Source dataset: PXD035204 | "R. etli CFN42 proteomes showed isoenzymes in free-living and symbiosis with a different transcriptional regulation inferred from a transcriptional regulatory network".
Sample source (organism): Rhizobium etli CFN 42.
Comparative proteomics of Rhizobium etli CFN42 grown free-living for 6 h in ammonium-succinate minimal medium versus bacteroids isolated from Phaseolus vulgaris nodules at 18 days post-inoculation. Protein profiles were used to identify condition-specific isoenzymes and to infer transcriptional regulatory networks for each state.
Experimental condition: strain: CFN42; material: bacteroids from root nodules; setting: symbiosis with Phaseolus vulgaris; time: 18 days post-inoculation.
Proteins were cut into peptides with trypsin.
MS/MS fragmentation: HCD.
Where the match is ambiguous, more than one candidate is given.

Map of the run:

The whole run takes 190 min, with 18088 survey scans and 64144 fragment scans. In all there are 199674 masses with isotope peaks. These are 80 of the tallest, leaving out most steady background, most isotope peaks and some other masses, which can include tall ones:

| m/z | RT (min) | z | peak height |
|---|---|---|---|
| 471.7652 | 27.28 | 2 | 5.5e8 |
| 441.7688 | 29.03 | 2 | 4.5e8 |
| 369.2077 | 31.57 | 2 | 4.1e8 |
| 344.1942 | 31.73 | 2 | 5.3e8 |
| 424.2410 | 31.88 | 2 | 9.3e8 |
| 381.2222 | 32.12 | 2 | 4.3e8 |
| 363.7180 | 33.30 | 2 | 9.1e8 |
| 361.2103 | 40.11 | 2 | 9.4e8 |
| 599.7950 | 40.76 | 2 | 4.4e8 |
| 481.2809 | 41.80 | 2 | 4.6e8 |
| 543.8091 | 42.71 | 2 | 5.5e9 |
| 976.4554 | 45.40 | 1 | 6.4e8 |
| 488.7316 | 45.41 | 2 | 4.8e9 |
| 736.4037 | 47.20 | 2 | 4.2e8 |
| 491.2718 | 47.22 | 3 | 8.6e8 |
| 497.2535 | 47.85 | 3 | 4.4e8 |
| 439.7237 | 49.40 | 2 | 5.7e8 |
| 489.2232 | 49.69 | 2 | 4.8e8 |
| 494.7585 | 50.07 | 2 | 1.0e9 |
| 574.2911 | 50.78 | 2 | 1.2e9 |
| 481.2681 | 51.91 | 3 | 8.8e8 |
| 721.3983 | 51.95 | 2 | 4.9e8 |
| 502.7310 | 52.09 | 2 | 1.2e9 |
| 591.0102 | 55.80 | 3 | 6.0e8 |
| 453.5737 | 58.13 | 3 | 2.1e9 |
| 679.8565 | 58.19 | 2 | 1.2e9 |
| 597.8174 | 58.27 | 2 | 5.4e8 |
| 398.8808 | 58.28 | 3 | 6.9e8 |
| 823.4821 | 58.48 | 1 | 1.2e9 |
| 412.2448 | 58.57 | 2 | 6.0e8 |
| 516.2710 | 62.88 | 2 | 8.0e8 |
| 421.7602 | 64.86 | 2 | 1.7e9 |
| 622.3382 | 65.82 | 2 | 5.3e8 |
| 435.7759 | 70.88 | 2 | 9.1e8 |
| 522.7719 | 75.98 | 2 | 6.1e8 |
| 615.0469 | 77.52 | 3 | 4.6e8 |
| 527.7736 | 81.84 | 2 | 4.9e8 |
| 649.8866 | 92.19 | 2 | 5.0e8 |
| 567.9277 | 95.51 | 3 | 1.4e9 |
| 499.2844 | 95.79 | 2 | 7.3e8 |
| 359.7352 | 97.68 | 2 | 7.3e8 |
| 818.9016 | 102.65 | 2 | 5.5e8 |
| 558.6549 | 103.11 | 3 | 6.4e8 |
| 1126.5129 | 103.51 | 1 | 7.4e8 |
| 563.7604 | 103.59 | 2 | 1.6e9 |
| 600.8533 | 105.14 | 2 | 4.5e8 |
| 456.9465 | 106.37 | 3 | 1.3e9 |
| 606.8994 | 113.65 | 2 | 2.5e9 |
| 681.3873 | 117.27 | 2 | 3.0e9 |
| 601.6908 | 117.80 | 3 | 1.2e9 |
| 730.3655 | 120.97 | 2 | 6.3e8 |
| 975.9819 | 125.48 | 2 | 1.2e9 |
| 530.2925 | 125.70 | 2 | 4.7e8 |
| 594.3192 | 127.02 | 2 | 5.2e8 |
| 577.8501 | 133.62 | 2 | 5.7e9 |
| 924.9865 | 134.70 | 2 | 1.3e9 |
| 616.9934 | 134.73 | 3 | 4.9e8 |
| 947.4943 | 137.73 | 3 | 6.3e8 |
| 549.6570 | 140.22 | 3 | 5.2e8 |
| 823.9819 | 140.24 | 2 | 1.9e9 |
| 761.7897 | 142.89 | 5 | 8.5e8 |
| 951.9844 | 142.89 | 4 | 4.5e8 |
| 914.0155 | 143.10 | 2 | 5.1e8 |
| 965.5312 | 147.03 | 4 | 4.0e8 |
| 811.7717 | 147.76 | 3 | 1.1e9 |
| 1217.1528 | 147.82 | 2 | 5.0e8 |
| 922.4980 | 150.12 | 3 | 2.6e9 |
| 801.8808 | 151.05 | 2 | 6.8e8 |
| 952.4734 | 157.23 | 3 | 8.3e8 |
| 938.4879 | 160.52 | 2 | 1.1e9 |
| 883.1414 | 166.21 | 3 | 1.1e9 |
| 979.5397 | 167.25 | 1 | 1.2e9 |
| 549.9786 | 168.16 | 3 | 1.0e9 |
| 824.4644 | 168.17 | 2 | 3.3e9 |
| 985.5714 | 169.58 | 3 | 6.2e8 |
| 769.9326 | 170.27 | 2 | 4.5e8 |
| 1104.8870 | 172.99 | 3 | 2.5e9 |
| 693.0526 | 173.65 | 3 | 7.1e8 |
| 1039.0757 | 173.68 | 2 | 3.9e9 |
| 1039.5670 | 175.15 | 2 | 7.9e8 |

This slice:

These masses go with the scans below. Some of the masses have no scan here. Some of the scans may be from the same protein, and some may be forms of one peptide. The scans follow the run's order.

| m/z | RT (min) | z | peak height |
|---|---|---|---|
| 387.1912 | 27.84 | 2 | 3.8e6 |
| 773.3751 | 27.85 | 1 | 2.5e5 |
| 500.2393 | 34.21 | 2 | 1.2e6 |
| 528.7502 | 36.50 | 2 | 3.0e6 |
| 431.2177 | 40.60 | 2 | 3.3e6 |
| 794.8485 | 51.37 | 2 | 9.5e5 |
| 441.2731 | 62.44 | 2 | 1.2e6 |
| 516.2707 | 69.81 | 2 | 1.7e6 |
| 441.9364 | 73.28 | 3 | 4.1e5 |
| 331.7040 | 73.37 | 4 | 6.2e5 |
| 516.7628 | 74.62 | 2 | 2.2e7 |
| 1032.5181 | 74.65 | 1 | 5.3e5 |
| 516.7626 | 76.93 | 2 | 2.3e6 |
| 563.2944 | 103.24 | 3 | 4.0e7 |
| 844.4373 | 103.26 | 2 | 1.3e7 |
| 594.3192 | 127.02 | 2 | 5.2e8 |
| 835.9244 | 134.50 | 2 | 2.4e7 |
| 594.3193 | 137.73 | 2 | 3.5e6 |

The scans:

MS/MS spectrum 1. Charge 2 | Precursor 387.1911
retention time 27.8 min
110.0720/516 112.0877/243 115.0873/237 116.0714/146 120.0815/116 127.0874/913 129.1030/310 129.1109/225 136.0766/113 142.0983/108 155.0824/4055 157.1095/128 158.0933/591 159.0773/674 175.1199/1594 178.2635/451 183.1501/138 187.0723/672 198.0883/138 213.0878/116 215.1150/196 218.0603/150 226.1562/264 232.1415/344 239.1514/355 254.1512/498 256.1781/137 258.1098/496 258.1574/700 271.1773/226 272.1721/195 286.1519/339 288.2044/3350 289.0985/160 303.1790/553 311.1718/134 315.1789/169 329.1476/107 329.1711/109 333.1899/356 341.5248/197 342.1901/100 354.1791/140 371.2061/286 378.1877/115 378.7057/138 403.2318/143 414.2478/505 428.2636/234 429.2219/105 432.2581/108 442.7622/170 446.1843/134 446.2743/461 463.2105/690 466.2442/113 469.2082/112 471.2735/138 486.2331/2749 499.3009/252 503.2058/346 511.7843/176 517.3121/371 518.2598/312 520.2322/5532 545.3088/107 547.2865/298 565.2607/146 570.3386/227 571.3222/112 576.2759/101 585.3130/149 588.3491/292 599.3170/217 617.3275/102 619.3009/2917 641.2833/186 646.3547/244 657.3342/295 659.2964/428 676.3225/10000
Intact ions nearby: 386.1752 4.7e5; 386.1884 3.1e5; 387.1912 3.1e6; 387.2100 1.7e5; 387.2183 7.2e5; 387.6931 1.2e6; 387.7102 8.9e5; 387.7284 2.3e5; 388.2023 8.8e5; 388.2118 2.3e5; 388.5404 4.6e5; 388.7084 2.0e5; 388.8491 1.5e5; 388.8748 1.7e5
Marked peaks: 175.1199: y1 +R, 232.1415: y2 +G, 303.1790: y3 +A, 463.2105: y4 +C(+57.02), 520.2322: y5 +G, 619.3009: y6 +V, 676.3225: y7 +G, 155.0824: b2 +PG, 254.1512: b3 +V, 311.1718: b4 +G, 157.1095: y1-H2O, 158.0933: y1-NH3, 215.1150: y2-NH3, 286.1519: y3-NH3, 446.1843: y4-NH3, 503.2058: y5-NH3, 659.2964: y7-NH3, 127.0874: a2, 226.1562: a3, 378.1877: prec-H2O^2+, 218.0603: int(GC(+57.02)), 289.0985: int(GC(+57.02)A), 112.0877: immonium R-NH3
Proposed peptide: PGVGC(+57.02)AGR (confidence 0.99)
Protein: Nitrogenase iron protein (nifH, P00462)

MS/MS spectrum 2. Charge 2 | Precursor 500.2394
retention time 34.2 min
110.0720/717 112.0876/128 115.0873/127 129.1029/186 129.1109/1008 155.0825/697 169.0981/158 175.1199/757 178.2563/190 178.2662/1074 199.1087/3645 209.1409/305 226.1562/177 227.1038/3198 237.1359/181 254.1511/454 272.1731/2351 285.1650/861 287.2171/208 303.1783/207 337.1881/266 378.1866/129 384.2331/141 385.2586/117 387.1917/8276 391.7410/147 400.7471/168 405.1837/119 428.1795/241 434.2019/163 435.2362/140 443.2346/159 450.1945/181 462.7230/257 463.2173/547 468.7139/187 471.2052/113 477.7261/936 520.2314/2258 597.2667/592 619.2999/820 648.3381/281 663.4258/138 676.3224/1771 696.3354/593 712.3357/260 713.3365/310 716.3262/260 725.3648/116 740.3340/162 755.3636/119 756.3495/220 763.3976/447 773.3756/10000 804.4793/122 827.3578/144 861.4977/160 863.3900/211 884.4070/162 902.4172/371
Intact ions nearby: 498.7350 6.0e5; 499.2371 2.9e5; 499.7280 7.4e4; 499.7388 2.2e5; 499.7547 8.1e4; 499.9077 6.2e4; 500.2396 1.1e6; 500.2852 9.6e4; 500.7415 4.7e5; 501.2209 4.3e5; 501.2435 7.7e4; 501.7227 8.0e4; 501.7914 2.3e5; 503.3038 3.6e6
Against scan 1, this peptide measures about 226.10 Da heavier. Shared peaks include that scan's y1, y3, y5, y6 and y7.
Marked peaks: 175.1199: y1 +R, 303.1783: y3 +AG, 520.2314: y5 +GC(+57.02), 619.2999: y6 +V, 676.3224: y7 +G, 773.3756: y8 +P, 387.1917: y8^2+, 902.4172: y9 +E, 227.1038: b2 +PE, 756.3495: y8-NH3, 884.4070: y9-H2O, 199.1087: a2, 155.0825: int(PG), 254.1511: int(PGV), 471.2052: int(PGVGC(+57.02)), 112.0876: immonium R-NH3
Proposed peptide: PEPGVGC(+57.02)AGR (confidence 0.99)
Protein: Nitrogenase iron protein (nifH, P00462)

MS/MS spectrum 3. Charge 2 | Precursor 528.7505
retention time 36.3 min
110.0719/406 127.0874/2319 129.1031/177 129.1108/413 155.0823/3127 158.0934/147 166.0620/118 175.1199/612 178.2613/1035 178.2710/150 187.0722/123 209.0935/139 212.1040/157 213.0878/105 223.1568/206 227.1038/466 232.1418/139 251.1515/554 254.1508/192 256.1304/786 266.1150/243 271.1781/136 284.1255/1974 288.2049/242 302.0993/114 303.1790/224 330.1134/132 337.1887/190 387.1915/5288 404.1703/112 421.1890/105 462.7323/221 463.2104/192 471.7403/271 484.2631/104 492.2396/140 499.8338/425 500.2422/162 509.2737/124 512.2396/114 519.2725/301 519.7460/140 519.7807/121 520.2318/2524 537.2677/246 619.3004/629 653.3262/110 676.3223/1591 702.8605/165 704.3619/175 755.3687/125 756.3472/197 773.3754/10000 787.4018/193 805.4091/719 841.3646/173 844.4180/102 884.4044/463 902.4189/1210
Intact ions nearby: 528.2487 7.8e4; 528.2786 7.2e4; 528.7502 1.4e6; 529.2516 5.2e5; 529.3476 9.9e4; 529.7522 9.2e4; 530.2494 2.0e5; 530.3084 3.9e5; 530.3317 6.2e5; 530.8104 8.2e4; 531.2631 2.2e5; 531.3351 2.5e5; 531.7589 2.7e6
Compared with scan 2, this peptide measures about 57.02 Da heavier. Shared peaks include scan 2's y1, y3, y5, y6, y7, y8, y8^2+ and y9. Shifted by that mass: that scan's b2 to 284.1255 (b3 here).
Marked peaks: 175.1199: y1 +R, 232.1418: y2 +G, 303.1790: y3 +A, 463.2104: y4 +C(+57.02), 520.2318: y5 +G, 619.3004: y6 +V, 676.3223: y7 +G, 773.3754: y8 +P, 387.1915: y8^2+, 902.4189: y9 +E, 500.2422: y10^2+ +P, 155.0823: b2 +GP, 284.1255: b3 +E, 537.2677: b6 +PGV, 158.0934: y1-NH3, 756.3472: y8-NH3, 884.4044: y9-H2O, 266.1150: b3-H2O, 127.0874: a2, 256.1304: a3, 509.2737: a6, 519.7460: prec-H2O^2+, 209.0935: int(PE-H2O), 227.1038: int(PE), 254.1508: int(PGV)
Proposed peptide: GPEPGVGC(+57.02)AGR (confidence 0.99)
Protein: Nitrogenase iron protein (nifH, P00462)

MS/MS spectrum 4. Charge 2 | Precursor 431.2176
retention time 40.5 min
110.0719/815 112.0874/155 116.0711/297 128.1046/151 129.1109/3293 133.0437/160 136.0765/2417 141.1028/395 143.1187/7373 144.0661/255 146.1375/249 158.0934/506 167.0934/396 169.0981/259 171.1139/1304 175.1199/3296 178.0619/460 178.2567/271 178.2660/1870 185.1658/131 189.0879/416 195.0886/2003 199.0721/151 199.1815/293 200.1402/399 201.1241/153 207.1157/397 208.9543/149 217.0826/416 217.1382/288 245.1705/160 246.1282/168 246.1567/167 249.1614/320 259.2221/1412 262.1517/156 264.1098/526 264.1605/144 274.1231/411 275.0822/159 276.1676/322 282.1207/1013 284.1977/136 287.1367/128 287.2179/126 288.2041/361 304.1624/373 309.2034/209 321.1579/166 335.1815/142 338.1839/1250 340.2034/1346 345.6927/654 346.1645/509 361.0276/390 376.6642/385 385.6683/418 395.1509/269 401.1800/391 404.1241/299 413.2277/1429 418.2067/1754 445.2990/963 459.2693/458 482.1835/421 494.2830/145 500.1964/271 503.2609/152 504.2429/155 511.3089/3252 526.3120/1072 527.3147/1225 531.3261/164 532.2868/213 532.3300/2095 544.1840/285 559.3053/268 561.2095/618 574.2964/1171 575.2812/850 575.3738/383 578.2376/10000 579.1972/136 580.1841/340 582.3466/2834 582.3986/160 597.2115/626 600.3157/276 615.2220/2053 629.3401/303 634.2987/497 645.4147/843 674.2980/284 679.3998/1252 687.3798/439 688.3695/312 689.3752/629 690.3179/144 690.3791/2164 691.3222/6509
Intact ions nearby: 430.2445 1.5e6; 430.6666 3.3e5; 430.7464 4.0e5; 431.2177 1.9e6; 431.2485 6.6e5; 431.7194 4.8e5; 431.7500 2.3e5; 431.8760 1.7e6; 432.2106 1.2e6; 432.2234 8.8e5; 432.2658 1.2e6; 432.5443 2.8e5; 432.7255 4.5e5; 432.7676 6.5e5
Marked peaks: 175.1199: y1 +R, 304.1624: y2 +E, 418.2067: y3 +N, 578.2376: y4 +C(+57.02), 691.3222: y5 +I, 346.1645: y5^2+, 171.1139: b2 +GL, 284.1977: b3 +I, 158.0934: y1-NH3, 287.1367: y2-NH3, 401.1800: y3-NH3, 561.2095: y4-NH3, 674.2980: y5-NH3, 143.1187: a2, 404.1241: int(C(+57.02)NE), 112.0874: immonium R-NH3, 133.0437: immonium C(cam)
Proposed peptide: GLIC(+57.02)NER (confidence 0.98)
Protein: Nitrogenase iron protein (nifH, P00462)

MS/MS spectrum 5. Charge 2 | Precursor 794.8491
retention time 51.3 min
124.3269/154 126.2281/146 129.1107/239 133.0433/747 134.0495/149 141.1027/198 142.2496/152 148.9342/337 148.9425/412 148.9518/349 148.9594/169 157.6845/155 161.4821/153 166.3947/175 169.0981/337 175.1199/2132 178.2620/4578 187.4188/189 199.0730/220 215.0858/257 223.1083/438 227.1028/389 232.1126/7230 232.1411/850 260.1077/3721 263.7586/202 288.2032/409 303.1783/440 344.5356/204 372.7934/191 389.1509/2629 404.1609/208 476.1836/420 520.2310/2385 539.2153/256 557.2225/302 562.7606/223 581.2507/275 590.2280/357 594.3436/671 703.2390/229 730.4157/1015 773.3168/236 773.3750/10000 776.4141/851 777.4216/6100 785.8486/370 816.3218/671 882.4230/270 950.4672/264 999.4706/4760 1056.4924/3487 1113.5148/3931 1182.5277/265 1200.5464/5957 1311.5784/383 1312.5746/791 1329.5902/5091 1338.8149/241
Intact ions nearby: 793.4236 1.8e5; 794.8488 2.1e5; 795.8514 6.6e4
Compared with scan 3, the neutral mass is about 532.20 Da heavier. The peaks in common include scan 3's y1, y2, y3, y5 and y8. Shifted by that mass: that scan's b3 to 816.3218 (b8 here).
Marked peaks: 175.1199: y1 +R, 232.1411: y2 +G, 303.1783: y3 +A, 520.2310: y5 +GC(+57.02), 773.3750: y8 +PGV, 999.4706: y10 +PE, 1056.4924: y11 +G, 1113.5148: y12 +G, 1200.5464: y13 +S, 1329.5902: y14 +E, 260.1077: b2 +C(+57.02)V, 389.1509: b3 +E, 476.1836: b4 +S, 590.2280: b6 +GG, 816.3218: b8 +PE, 1182.5277: y13-H2O, 1311.5784: y14-H2O, 1312.5746: y14-NH3, 133.0433: a1, 232.1126: a2, 785.8486: prec-H2O^2+, 227.1028: int(PE)
Proposed peptide: C(+57.02)VESGGPEPGVGC(+57.02)AGR (confidence 0.99)
Protein: Nitrogenase iron protein (nifH, P00462)

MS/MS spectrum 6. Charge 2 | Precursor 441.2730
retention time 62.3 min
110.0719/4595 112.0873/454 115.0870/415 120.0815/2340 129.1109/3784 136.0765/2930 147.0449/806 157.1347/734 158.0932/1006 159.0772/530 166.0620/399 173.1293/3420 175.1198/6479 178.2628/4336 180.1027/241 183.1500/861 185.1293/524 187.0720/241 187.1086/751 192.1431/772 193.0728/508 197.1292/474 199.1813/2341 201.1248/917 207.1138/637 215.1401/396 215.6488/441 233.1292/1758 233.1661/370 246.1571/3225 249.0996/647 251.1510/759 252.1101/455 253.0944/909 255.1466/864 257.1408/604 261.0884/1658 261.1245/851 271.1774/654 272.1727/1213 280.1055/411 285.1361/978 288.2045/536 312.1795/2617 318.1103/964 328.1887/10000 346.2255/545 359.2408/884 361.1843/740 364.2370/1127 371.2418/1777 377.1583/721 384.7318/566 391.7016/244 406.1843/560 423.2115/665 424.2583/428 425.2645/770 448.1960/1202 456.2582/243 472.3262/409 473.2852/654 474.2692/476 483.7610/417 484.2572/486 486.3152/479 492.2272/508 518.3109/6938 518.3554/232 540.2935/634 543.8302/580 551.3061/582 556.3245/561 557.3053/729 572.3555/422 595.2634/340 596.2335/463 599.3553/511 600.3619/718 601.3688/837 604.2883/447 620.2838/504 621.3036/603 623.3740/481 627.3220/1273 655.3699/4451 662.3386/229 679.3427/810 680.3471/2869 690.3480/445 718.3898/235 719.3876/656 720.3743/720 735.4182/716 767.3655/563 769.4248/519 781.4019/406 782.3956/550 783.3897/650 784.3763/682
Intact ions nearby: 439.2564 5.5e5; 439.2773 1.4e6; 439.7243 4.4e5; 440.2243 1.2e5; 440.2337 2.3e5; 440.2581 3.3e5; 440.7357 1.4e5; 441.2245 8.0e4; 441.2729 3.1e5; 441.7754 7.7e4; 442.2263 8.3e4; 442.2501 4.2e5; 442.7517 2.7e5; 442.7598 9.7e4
Marked peaks: 175.1198: y1 +R, 272.1727: y2 +P, 371.2418: y3 +V, 518.3109: y4 +F, 655.3699: y5 +H, 328.1887: y5^2+, 384.7318: y6^2+ +I, 364.2370: b3 +LIH, 158.0932: y1-NH3, 255.1466: y2-NH3, 346.2255: b3-H2O, 199.1813: a2, 110.0719: immonium H, 112.0873: immonium R-NH3, 120.0815: immonium F
Proposed peptide: LIHFVPR (confidence 0.99)
Protein: Nitrogenase iron protein (nifH, P00462)

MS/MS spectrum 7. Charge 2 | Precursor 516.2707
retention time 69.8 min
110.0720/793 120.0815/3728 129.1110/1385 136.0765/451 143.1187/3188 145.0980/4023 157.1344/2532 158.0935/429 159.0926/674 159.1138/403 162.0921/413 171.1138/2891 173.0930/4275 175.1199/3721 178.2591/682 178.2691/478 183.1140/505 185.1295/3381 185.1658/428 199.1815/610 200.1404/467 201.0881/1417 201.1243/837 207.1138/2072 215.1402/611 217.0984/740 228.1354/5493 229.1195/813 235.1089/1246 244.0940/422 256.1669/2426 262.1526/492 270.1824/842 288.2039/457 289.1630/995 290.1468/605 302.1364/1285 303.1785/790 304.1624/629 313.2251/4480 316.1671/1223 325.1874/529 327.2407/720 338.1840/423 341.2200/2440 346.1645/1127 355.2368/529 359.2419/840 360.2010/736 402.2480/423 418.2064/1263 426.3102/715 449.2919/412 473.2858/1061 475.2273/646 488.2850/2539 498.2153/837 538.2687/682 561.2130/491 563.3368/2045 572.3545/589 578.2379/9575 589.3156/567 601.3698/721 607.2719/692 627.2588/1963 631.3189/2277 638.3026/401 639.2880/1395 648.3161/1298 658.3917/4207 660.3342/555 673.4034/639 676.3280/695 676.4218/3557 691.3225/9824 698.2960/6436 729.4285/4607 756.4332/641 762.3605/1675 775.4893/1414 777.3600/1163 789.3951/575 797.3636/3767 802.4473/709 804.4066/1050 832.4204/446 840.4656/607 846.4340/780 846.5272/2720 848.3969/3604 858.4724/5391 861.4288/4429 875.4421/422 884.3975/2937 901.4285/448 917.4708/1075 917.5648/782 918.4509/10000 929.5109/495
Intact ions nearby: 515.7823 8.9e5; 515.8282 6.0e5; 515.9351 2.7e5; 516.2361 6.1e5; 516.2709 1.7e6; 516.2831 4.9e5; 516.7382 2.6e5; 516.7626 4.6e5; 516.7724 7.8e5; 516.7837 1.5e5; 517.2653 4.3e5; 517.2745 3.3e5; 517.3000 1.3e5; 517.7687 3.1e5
Against scan 4, the neutral mass is about 170.11 Da heavier. Recurring here: that scan's y1, y2, y3, y4, y5 and y5^2+. Shifted by that mass: scan 4's b2 to 341.2200 (b4 here).
Marked peaks: 175.1199: y1 +R, 304.1624: y2 +E, 418.2064: y3 +N, 578.2379: y4 +C(+57.02), 691.3225: y5 +I, 346.1645: y5^2+, 804.4066: y6 +L, 861.4288: y7 +G, 918.4509: y8 +G, 171.1138: b2 +LG, 228.1354: b3 +G, 341.2200: b4 +L, 158.0935: y1-NH3, 561.2130: y4-NH3, 901.4285: y8-NH3, 143.1187: a2, 200.1404: a3, 313.2251: a4
Proposed peptide: LGGLIC(+57.02)NER (confidence 0.99)
Protein: Nitrogenase iron protein (nifH, P00462)
Probably mixed in: FSVAEC(+57.02)YR, charge 2, m/z 516.24; its peaks: 235.1089: b2, 338.1840: y2, 498.2153: y3, 627.2588: y4, 698.2960: y5, 797.3636: y6, 884.3975: y7

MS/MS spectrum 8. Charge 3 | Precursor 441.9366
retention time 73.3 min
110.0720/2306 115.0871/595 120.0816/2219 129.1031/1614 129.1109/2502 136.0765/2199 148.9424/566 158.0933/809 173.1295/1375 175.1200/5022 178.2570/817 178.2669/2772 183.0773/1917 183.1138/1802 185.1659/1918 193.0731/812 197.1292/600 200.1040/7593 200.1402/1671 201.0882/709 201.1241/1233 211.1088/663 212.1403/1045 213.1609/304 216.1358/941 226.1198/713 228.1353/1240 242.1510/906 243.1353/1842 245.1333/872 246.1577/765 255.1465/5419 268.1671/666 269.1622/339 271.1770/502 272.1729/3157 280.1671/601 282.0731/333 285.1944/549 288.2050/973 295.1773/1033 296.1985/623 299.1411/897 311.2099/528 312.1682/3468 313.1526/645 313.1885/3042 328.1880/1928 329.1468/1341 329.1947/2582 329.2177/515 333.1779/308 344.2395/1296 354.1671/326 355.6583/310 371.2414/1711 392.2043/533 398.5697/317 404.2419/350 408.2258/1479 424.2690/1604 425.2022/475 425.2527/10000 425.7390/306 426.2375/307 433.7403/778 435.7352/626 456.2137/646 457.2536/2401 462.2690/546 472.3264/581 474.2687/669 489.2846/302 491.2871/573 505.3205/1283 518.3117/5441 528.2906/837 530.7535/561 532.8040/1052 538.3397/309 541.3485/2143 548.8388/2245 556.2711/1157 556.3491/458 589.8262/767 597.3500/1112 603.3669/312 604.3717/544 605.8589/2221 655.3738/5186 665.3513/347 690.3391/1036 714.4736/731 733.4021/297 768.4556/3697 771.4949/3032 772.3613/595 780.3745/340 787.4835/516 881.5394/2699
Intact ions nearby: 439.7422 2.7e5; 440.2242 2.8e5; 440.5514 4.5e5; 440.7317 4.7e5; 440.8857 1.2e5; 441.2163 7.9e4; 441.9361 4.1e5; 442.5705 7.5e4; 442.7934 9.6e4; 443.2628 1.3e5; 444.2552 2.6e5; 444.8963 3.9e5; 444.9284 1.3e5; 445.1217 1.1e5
Relative to scan 6, this peptide measures about 442.26 Da heavier. Recurring here: scan 6's y1, y2, y3, y4, y5 and y5^2+. Moved by the same mass, divided by the ion's charge: scan 6's y6^2+ to 605.8589 (y10^2+ here).
Marked peaks: 175.1200: y1 +R, 272.1729: y2 +P, 371.2414: y3 +V, 518.3117: y4 +F, 655.3738: y5 +H, 328.1880: y5^2+, 768.4556: y6 +I, 881.5394: y7 +L, 505.3205: y8^2+ +K, 548.8388: y9^2+ +S, 605.8589: y10^2+ +N, 404.2419: y10^3+, 228.1353: b2 +LN, 556.3491: b5 +SKL, 158.0933: y1-NH3, 255.1465: y2-NH3, 597.3500: y10-NH3^2+, 211.1088: b2-NH3, 425.2527: b4-H2O, 426.2375: b4-NH3, 538.3397: b5-H2O, 200.1402: a2, 197.1292: int(VP), 216.1358: int(SK), 311.2099: int(SKL-H2O), 329.2177: int(SKL), 110.0720: immonium H, 120.0816: immonium F
Proposed peptide: LNSKLIHFVPR (confidence 0.99)
Protein: Nitrogenase iron protein (nifH, P00462)

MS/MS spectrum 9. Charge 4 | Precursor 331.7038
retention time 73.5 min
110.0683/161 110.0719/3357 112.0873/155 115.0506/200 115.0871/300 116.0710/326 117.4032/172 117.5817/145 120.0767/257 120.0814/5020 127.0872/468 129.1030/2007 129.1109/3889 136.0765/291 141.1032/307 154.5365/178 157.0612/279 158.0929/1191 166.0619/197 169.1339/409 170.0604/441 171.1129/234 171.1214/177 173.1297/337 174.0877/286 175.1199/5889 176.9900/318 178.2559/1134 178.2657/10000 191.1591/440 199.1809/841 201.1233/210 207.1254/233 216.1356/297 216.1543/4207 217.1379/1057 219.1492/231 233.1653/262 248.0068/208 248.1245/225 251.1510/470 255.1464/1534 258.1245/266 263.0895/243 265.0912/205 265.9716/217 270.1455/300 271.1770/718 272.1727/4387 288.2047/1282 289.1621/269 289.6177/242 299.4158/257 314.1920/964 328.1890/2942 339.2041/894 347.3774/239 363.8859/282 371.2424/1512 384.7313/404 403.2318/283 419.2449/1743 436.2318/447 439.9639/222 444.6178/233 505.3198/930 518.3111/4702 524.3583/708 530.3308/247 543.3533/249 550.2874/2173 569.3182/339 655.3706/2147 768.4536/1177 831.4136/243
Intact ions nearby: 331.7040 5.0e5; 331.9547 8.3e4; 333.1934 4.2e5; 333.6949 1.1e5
The same neutral mass as scan 8, at another charge and at about the same time. Recurring here: that scan's y1, y2, y3, y4, y5, y5^2+, y6 and y8^2+.
Marked peaks: 175.1199: y1 +R, 272.1727: y2 +P, 371.2424: y3 +V, 518.3111: y4 +F, 655.3706: y5 +H, 328.1890: y5^2+, 768.4536: y6 +I, 384.7313: y6^2+, 505.3198: y8^2+ +KL, 158.0929: y1-NH3, 255.1464: y2-NH3, 216.1356: int(SK), 251.1510: int(IH), 110.0719: immonium H, 112.0873: immonium R-NH3, 120.0814: immonium F
Proposed peptide: LNSKLIHFVPR (confidence 0.99)
Protein: Nitrogenase iron protein (nifH, P00462)

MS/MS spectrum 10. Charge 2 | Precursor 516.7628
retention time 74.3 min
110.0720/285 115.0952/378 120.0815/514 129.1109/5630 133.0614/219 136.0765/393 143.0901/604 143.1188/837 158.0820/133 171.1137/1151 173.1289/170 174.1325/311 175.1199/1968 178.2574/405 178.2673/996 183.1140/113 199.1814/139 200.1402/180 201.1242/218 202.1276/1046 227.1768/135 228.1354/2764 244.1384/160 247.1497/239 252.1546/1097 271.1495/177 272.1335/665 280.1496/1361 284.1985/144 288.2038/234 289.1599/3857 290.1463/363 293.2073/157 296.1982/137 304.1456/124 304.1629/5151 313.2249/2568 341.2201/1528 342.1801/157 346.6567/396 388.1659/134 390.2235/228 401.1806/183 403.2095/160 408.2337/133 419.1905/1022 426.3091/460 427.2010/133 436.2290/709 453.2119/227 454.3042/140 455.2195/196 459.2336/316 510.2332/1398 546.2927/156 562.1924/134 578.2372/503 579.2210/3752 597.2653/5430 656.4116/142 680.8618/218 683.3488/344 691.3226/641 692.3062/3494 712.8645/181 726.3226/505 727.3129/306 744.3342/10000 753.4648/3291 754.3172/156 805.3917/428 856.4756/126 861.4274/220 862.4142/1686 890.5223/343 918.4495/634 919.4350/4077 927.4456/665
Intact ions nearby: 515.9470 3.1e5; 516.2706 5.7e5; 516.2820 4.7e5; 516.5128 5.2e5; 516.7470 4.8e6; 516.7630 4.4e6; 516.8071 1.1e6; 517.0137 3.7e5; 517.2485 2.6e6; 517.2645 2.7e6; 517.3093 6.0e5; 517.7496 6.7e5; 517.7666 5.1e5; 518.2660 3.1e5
Relative to scan 7, the neutral mass is about 0.98 Da heavier. Shared peaks include that scan's b2, b3, b4, y1 and y2. Moved by the same mass, divided by the ion's charge: that scan's y3 to 419.1905, y4 to 579.2210, y5 to 692.3062, y5^2+ to 346.6567, y6 to 805.3917.
Marked peaks: 175.1199: y1 +R, 304.1629: y2 +E, 419.1905: y3 +N(+0.98), 579.2210: y4 +C(+57.02), 692.3062: y5 +I, 346.6567: y5^2+, 805.3917: y6 +L, 862.4142: y7 +G, 919.4350: y8 +G, 171.1137: b2 +LG, 228.1354: b3 +G, 341.2201: b4 +L, 454.3042: b5 +I, 401.1806: y3-H2O, 562.1924: y4-NH3, 143.1188: a2, 200.1402: a3, 313.2249: a4, 426.3091: a5, 284.1985: int(GLI)
Proposed peptide: LGGLIC(+57.02)N(+0.98)ER (confidence 0.99)
Protein: Nitrogenase iron protein (nifH, P00462)

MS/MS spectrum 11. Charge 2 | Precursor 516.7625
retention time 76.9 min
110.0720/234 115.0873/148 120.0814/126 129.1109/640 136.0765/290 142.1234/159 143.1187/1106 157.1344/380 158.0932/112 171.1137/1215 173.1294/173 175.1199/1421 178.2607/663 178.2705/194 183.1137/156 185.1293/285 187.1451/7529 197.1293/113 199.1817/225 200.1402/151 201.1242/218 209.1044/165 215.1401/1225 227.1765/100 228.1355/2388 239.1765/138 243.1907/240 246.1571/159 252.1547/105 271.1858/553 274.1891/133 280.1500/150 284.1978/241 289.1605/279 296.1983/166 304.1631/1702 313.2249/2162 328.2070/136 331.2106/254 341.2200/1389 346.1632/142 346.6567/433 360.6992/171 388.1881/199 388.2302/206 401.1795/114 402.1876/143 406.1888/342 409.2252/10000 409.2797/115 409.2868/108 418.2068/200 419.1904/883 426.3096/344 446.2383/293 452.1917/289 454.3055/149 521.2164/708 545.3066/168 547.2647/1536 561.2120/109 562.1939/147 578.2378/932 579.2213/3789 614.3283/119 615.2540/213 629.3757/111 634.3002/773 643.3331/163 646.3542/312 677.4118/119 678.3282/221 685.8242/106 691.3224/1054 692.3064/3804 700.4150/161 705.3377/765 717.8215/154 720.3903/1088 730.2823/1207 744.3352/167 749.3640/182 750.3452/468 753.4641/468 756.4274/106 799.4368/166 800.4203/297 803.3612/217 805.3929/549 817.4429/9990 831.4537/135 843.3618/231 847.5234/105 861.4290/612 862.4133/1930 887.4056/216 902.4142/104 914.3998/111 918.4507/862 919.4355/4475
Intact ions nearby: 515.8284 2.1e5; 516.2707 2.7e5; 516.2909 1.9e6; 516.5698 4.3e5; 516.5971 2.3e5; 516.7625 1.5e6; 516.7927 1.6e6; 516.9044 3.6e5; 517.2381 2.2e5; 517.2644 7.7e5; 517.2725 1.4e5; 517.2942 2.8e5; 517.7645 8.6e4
Same precursor as scan 10, but 3 min later. The peaks in common include scan 10's y2, y3, y4, y5, y5^2+, y6, y7 and y8.
Marked peaks: 175.1199: y1 +R, 304.1631: y2 +E, 419.1904: y3 +N(+0.98), 579.2213: y4 +C(+57.02), 692.3064: y5 +I, 346.6567: y5^2+, 805.3929: y6 +L, 862.4133: y7 +G, 919.4355: y8 +G, 171.1137: b2 +LG, 228.1355: b3 +G, 341.2200: b4 +L, 454.3055: b5 +I, 158.0932: y1-NH3, 401.1795: y3-H2O, 561.2120: y4-H2O, 562.1939: y4-NH3, 902.4142: y8-NH3, 143.1187: a2, 200.1402: a3, 313.2249: a4, 426.3096: a5, 284.1978: int(GLI)
Proposed peptide: LGGLIC(+57.02)N(+0.98)ER (confidence 0.99)
Protein: Nitrogenase iron protein (nifH, P00462)

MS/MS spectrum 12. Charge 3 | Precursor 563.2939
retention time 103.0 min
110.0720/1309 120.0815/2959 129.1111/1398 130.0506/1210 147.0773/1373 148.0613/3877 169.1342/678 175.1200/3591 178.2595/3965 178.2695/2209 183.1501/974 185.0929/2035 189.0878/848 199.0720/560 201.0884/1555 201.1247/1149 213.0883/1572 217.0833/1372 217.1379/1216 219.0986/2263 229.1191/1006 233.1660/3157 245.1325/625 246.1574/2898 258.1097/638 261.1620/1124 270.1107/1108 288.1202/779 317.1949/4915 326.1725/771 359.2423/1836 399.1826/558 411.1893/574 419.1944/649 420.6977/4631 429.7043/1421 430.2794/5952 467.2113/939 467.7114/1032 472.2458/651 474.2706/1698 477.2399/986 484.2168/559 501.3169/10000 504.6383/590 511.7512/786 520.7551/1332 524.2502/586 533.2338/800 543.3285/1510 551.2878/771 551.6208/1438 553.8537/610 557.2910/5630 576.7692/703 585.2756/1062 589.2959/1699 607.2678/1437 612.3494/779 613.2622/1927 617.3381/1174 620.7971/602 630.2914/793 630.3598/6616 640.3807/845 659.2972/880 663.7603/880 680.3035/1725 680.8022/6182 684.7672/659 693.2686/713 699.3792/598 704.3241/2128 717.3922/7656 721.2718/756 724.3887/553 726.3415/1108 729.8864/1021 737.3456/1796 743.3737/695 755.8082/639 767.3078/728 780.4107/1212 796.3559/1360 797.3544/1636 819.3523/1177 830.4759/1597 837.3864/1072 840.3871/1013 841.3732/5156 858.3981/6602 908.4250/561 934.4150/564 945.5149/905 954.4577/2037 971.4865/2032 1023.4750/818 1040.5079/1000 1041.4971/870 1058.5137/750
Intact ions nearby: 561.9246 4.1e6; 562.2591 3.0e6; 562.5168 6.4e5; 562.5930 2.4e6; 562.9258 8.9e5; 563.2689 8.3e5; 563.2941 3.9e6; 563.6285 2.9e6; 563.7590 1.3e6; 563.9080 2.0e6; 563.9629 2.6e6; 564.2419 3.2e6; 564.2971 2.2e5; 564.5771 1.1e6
Marked peaks: 175.1200: y1 +R, 246.1574: y2 +A, 317.1949: y3 +A, 430.2794: y4 +L, 501.3169: y5 +A, 630.3598: y6 +E, 717.3922: y7 +S, 830.4759: y8 +L, 945.5149: y9 +D, 729.8864: y13^2+, 780.4107: y14^2+ +T, 630.2914: b5, 743.3737: b6 +L, 858.3981: b7 +D, 429.7043: b7^2+, 971.4865: b8 +L, 1058.5137: b9 +S, 612.3494: y6-H2O, 699.3792: y7-H2O, 213.0883: b2-NH3, 484.2168: b4-NH3, 613.2622: b5-NH3, 726.3415: b6-NH3, 840.3871: b7-H2O, 841.3732: b7-NH3, 420.6977: b7-H2O^2+, 954.4577: b8-NH3, 477.2399: b8-H2O^2+, 1040.5079: b9-H2O, 1041.4971: b9-NH3, 520.7551: b9-H2O^2+, 585.2756: b10-H2O^2+, 620.7971: b11-H2O^2+, 557.2910: prec-H2O^3+, 189.0878: int(TD-CO), 199.0720: int(TD-H2O), 201.0884: int(EA), 201.1247: int(LS), 217.0833: int(TD), 229.1191: int(LD), 270.1107: int(SEA-H2O), 288.1202: int(SEA)
Proposed peptide: QTDRELDLSEALAAR (confidence 0.99)
Protein: Nitrogenase iron protein (nifH, P00462)

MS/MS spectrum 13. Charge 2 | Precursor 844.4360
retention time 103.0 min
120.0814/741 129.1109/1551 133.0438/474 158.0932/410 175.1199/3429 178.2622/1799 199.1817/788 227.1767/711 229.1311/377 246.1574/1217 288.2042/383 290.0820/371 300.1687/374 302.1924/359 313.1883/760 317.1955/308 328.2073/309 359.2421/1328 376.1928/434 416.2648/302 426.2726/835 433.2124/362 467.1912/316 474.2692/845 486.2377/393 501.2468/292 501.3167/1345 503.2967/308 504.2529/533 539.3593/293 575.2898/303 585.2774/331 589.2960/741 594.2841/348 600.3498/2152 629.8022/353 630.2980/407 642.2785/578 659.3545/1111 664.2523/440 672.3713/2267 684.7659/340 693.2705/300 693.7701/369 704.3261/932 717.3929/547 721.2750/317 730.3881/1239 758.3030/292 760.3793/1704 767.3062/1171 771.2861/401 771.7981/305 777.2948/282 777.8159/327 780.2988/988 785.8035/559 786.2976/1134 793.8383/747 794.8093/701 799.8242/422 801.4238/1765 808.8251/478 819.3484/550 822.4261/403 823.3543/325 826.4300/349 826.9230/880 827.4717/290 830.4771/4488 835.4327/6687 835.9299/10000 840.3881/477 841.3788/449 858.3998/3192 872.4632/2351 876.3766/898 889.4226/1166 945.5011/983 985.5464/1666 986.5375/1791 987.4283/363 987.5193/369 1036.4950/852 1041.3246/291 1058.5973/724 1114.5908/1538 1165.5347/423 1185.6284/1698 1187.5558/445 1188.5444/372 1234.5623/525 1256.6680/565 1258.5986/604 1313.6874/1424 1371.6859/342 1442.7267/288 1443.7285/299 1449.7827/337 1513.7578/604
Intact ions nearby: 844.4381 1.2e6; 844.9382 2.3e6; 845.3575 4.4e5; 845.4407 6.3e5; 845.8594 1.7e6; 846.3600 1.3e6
The same neutral mass as scan 12, in a different charge state and at about the same time. Recurring here: that scan's b7, y1, y2, y3, y5, y7, y8 and y9.
Marked peaks: 175.1199: y1 +R, 246.1574: y2 +A, 317.1955: y3 +A, 501.3167: y5 +AL, 717.3929: y7 +SE, 830.4771: y8 +L, 945.5011: y9 +D, 1058.5973: y10 +L, 672.3713: y12^2+ +RE, 501.2468: b4, 858.3998: b7 +ELD, 1187.5558: b10 +LSE, 594.2841: b10^2+, 1258.5986: b11 +A, 629.8022: b11^2+, 1371.6859: b12 +L, 1442.7267: b13 +A, 1513.7578: b14 +A, 158.0932: y1-NH3, 229.1311: y2-NH3, 300.1687: y3-NH3, 840.3881: b7-H2O, 841.3788: b7-NH3, 585.2774: b10-H2O^2+, 835.4327: prec-H2O^2+, 835.9299: prec-NH3^2+, 630.2980: b11^2+ 13C, 1443.7285: b13 13C
Proposed peptide: QTDRELDLSEALAAR (confidence 0.99)
Protein: Nitrogenase iron protein (nifH, P00462)

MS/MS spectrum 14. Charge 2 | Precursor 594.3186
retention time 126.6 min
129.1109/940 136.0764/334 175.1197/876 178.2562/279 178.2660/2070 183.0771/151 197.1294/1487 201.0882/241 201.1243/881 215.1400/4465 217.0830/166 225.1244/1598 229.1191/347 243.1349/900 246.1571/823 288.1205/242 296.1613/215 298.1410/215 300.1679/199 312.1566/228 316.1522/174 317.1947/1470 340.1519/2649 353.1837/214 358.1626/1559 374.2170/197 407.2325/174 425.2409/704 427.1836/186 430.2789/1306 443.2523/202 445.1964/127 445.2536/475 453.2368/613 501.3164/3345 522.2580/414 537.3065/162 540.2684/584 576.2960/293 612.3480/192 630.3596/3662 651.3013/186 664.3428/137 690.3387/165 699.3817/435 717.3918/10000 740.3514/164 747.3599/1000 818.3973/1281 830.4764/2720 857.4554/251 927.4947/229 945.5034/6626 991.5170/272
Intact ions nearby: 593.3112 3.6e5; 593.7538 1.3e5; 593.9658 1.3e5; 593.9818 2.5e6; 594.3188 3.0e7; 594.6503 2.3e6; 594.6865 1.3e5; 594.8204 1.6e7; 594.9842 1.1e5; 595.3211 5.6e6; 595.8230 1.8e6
Relative to scan 13, this peptide measures about 500.23 Da lighter. Recurring here: that scan's y1, y2, y3, y5, y7, y8 and y9. Shifted by that mass: scan 13's b7 to 358.1626 (b3 here).
Marked peaks: 175.1197: y1 +R, 246.1571: y2 +A, 317.1947: y3 +A, 430.2789: y4 +L, 501.3164: y5 +A, 630.3596: y6 +E, 717.3918: y7 +S, 830.4764: y8 +L, 945.5034: y9 +D, 243.1349: b2 +EL, 358.1626: b3 +D, 300.1679: y3-NH3, 612.3480: y6-H2O, 699.3817: y7-H2O, 407.2325: y8-NH3^2+, 927.4947: y9-H2O, 225.1244: b2-H2O, 340.1519: b3-H2O, 453.2368: b4-H2O, 540.2684: b5-H2O, 740.3514: b7-H2O, 215.1400: a2, 183.0771: int(EA-H2O), 201.0882: int(EA), 201.1243: int(LS), 217.0830: int(SE), 229.1191: int(LD), 288.1205: int(SEA), 298.1410: int(DLS-H2O), 316.1522: int(DLS), 445.1964: int(DLSE)
Proposed peptide: ELDLSEALAAR (confidence 0.99)
Protein: Nitrogenase iron protein (nifH, P00462)

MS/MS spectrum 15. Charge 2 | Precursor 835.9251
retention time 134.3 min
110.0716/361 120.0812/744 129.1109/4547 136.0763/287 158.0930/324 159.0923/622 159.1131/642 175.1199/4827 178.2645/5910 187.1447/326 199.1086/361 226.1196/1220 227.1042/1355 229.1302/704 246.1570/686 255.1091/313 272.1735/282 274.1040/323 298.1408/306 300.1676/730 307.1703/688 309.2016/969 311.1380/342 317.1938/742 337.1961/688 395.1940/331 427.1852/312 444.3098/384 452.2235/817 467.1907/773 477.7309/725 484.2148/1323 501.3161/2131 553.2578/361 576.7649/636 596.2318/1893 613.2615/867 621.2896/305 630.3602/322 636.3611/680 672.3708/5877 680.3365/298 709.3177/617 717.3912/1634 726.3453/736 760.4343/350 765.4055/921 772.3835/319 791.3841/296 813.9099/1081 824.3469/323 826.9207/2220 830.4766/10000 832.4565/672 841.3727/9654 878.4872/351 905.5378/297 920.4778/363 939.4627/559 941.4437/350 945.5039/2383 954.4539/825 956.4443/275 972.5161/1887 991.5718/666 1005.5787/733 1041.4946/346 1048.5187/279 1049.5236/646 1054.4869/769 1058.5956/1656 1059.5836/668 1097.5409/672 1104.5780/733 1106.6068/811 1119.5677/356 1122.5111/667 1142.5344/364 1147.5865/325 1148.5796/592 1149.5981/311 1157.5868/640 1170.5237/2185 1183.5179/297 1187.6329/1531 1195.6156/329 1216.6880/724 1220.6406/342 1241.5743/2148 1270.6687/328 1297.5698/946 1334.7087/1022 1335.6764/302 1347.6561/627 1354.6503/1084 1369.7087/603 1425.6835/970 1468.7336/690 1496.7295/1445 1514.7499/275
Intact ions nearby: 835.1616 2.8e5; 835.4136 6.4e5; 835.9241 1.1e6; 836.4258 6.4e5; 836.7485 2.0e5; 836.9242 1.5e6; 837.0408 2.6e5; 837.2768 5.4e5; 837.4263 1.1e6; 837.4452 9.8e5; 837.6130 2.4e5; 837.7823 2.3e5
Against scan 13, the neutral mass is about 17.02 Da lighter. The peaks in common include scan 13's y2, y3, y5, y7, y8, y9, y10 and y12^2+. Moved by the same mass, divided by the ion's charge: that scan's b4 to 484.2148, b7 to 841.3727, b10 to 1170.5237, b11 to 1241.5743, b11^2+ to 621.2896.
Marked peaks: 175.1199: y1 +R, 246.1570: y2 +A, 317.1938: y3 +A, 501.3161: y5 +AL, 630.3602: y6 +E, 717.3912: y7 +S, 830.4766: y8 +L, 945.5039: y9 +D, 1058.5956: y10 +L, 1187.6329: y11 +E, 672.3708: y12^2+ +R, 484.2148: b4, 613.2615: b5 +E, 726.3453: b6 +L, 841.3727: b7 +D, 954.4539: b8 +L, 477.7309: b8^2+, 1041.4946: b9 +S, 1170.5237: b10 +E, 1241.5743: b11 +A, 621.2896: b11^2+, 1354.6503: b12 +L, 1425.6835: b13 +A, 1496.7295: b14 +A, 158.0930: y1-NH3, 229.1302: y2-NH3, 300.1676: y3-NH3, 467.1907: b4-NH3, 596.2318: b5-NH3, 709.3177: b6-NH3, 824.3469: b7-NH3, 576.7649: b10-H2O^2+, 1142.5344: a10, 1468.7336: a14, 826.9207: prec-H2O^2+
Proposed peptide: (-17.03)-QTDRELDLSEALAAR (confidence 0.99)
Protein: Nitrogenase iron protein (nifH, P00462)

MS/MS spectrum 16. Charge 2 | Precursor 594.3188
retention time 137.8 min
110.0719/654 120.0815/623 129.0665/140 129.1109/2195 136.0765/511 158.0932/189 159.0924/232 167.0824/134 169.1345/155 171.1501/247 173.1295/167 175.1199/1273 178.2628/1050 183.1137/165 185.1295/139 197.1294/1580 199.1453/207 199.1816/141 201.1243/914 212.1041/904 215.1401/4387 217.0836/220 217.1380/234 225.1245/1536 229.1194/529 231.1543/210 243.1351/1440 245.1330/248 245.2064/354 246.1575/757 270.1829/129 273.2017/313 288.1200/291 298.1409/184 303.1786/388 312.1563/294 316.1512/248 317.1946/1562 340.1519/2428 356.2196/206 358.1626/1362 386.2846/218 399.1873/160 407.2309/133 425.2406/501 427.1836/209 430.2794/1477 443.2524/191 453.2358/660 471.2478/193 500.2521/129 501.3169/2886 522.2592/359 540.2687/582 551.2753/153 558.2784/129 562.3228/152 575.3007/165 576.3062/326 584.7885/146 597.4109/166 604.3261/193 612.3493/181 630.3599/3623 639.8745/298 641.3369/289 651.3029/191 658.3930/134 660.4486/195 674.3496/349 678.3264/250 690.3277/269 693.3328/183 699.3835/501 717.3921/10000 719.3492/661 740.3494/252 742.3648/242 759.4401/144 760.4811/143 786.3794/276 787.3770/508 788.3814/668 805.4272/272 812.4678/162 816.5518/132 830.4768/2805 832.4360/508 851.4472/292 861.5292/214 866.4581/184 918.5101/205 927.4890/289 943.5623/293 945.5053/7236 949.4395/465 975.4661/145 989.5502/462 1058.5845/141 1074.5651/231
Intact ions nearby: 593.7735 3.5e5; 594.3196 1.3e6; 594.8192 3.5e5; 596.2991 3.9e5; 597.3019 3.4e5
The same precursor as scan 14, but 11 min later. Shared peaks include that scan's y2, y3, y4, y5, y6, y7, y8 and y9.
Marked peaks: 175.1199: y1 +R, 246.1575: y2 +A, 317.1946: y3 +A, 430.2794: y4 +L, 501.3169: y5 +A, 630.3599: y6 +E, 717.3921: y7 +S, 830.4768: y8 +L, 945.5053: y9 +D, 1058.5845: y10 +L, 243.1351: b2 +EL, 358.1626: b3 +D, 471.2478: b4 +L, 558.2784: b5 +S, 158.0932: y1-NH3, 612.3493: y6-H2O, 699.3835: y7-H2O, 812.4678: y8-H2O, 407.2309: y8-NH3^2+, 927.4890: y9-H2O, 225.1245: b2-H2O, 340.1519: b3-H2O, 453.2358: b4-H2O, 540.2687: b5-H2O, 740.3494: b7-H2O, 215.1401: a2, 443.2524: a4, 173.1295: int(LS-CO), 183.1137: int(LS-H2O), 185.1295: int(AL), 201.1243: int(LS), 217.0836: int(SE), 229.1194: int(LD), 288.1200: int(SEA), 298.1409: int(DLS-H2O), 316.1512: int(DLS)
Proposed peptide: ELDLSEALAAR (confidence 0.99)
Protein: Nitrogenase iron protein (nifH, P00462)

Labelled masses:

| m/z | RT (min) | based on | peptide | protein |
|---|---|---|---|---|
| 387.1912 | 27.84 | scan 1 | PGVGC(+57.02)AGR | nifH |
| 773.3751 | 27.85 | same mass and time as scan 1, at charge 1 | PGVGC(+57.02)AGR | nifH |
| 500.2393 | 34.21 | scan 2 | PEPGVGC(+57.02)AGR | nifH |
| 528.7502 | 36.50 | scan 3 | GPEPGVGC(+57.02)AGR | nifH |
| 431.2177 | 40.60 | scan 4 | GLIC(+57.02)NER | nifH |
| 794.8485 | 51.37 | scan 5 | C(+57.02)VESGGPEPGVGC(+57.02)AGR | nifH |
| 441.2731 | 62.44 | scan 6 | LIHFVPR | nifH |
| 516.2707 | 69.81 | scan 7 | LGGLIC(+57.02)NER | nifH |
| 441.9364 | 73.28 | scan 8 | LNSKLIHFVPR | nifH |
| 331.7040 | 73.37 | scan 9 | LNSKLIHFVPR | nifH |
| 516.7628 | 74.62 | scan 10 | LGGLIC(+57.02)N(+0.98)ER | nifH |
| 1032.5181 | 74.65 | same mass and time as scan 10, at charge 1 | LGGLIC(+57.02)N(+0.98)ER | nifH |
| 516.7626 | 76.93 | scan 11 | LGGLIC(+57.02)N(+0.98)ER | nifH |
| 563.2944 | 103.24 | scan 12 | QTDRELDLSEALAAR | nifH |
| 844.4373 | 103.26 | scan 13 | QTDRELDLSEALAAR | nifH |
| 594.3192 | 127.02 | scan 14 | ELDLSEALAAR | nifH |
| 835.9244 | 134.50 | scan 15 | (-17.03)-QTDRELDLSEALAAR | nifH |
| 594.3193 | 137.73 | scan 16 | ELDLSEALAAR | nifH |

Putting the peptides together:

- Scans 1, 2, 3, 4, 5, 6, 7, 8, 9, 10, 11, 12, 13, 14, 15 and 16: 10 peptides of Nitrogenase iron protein (nifH, P00462). These scans cover residues 87-102 and 180-214 of its 297 residues.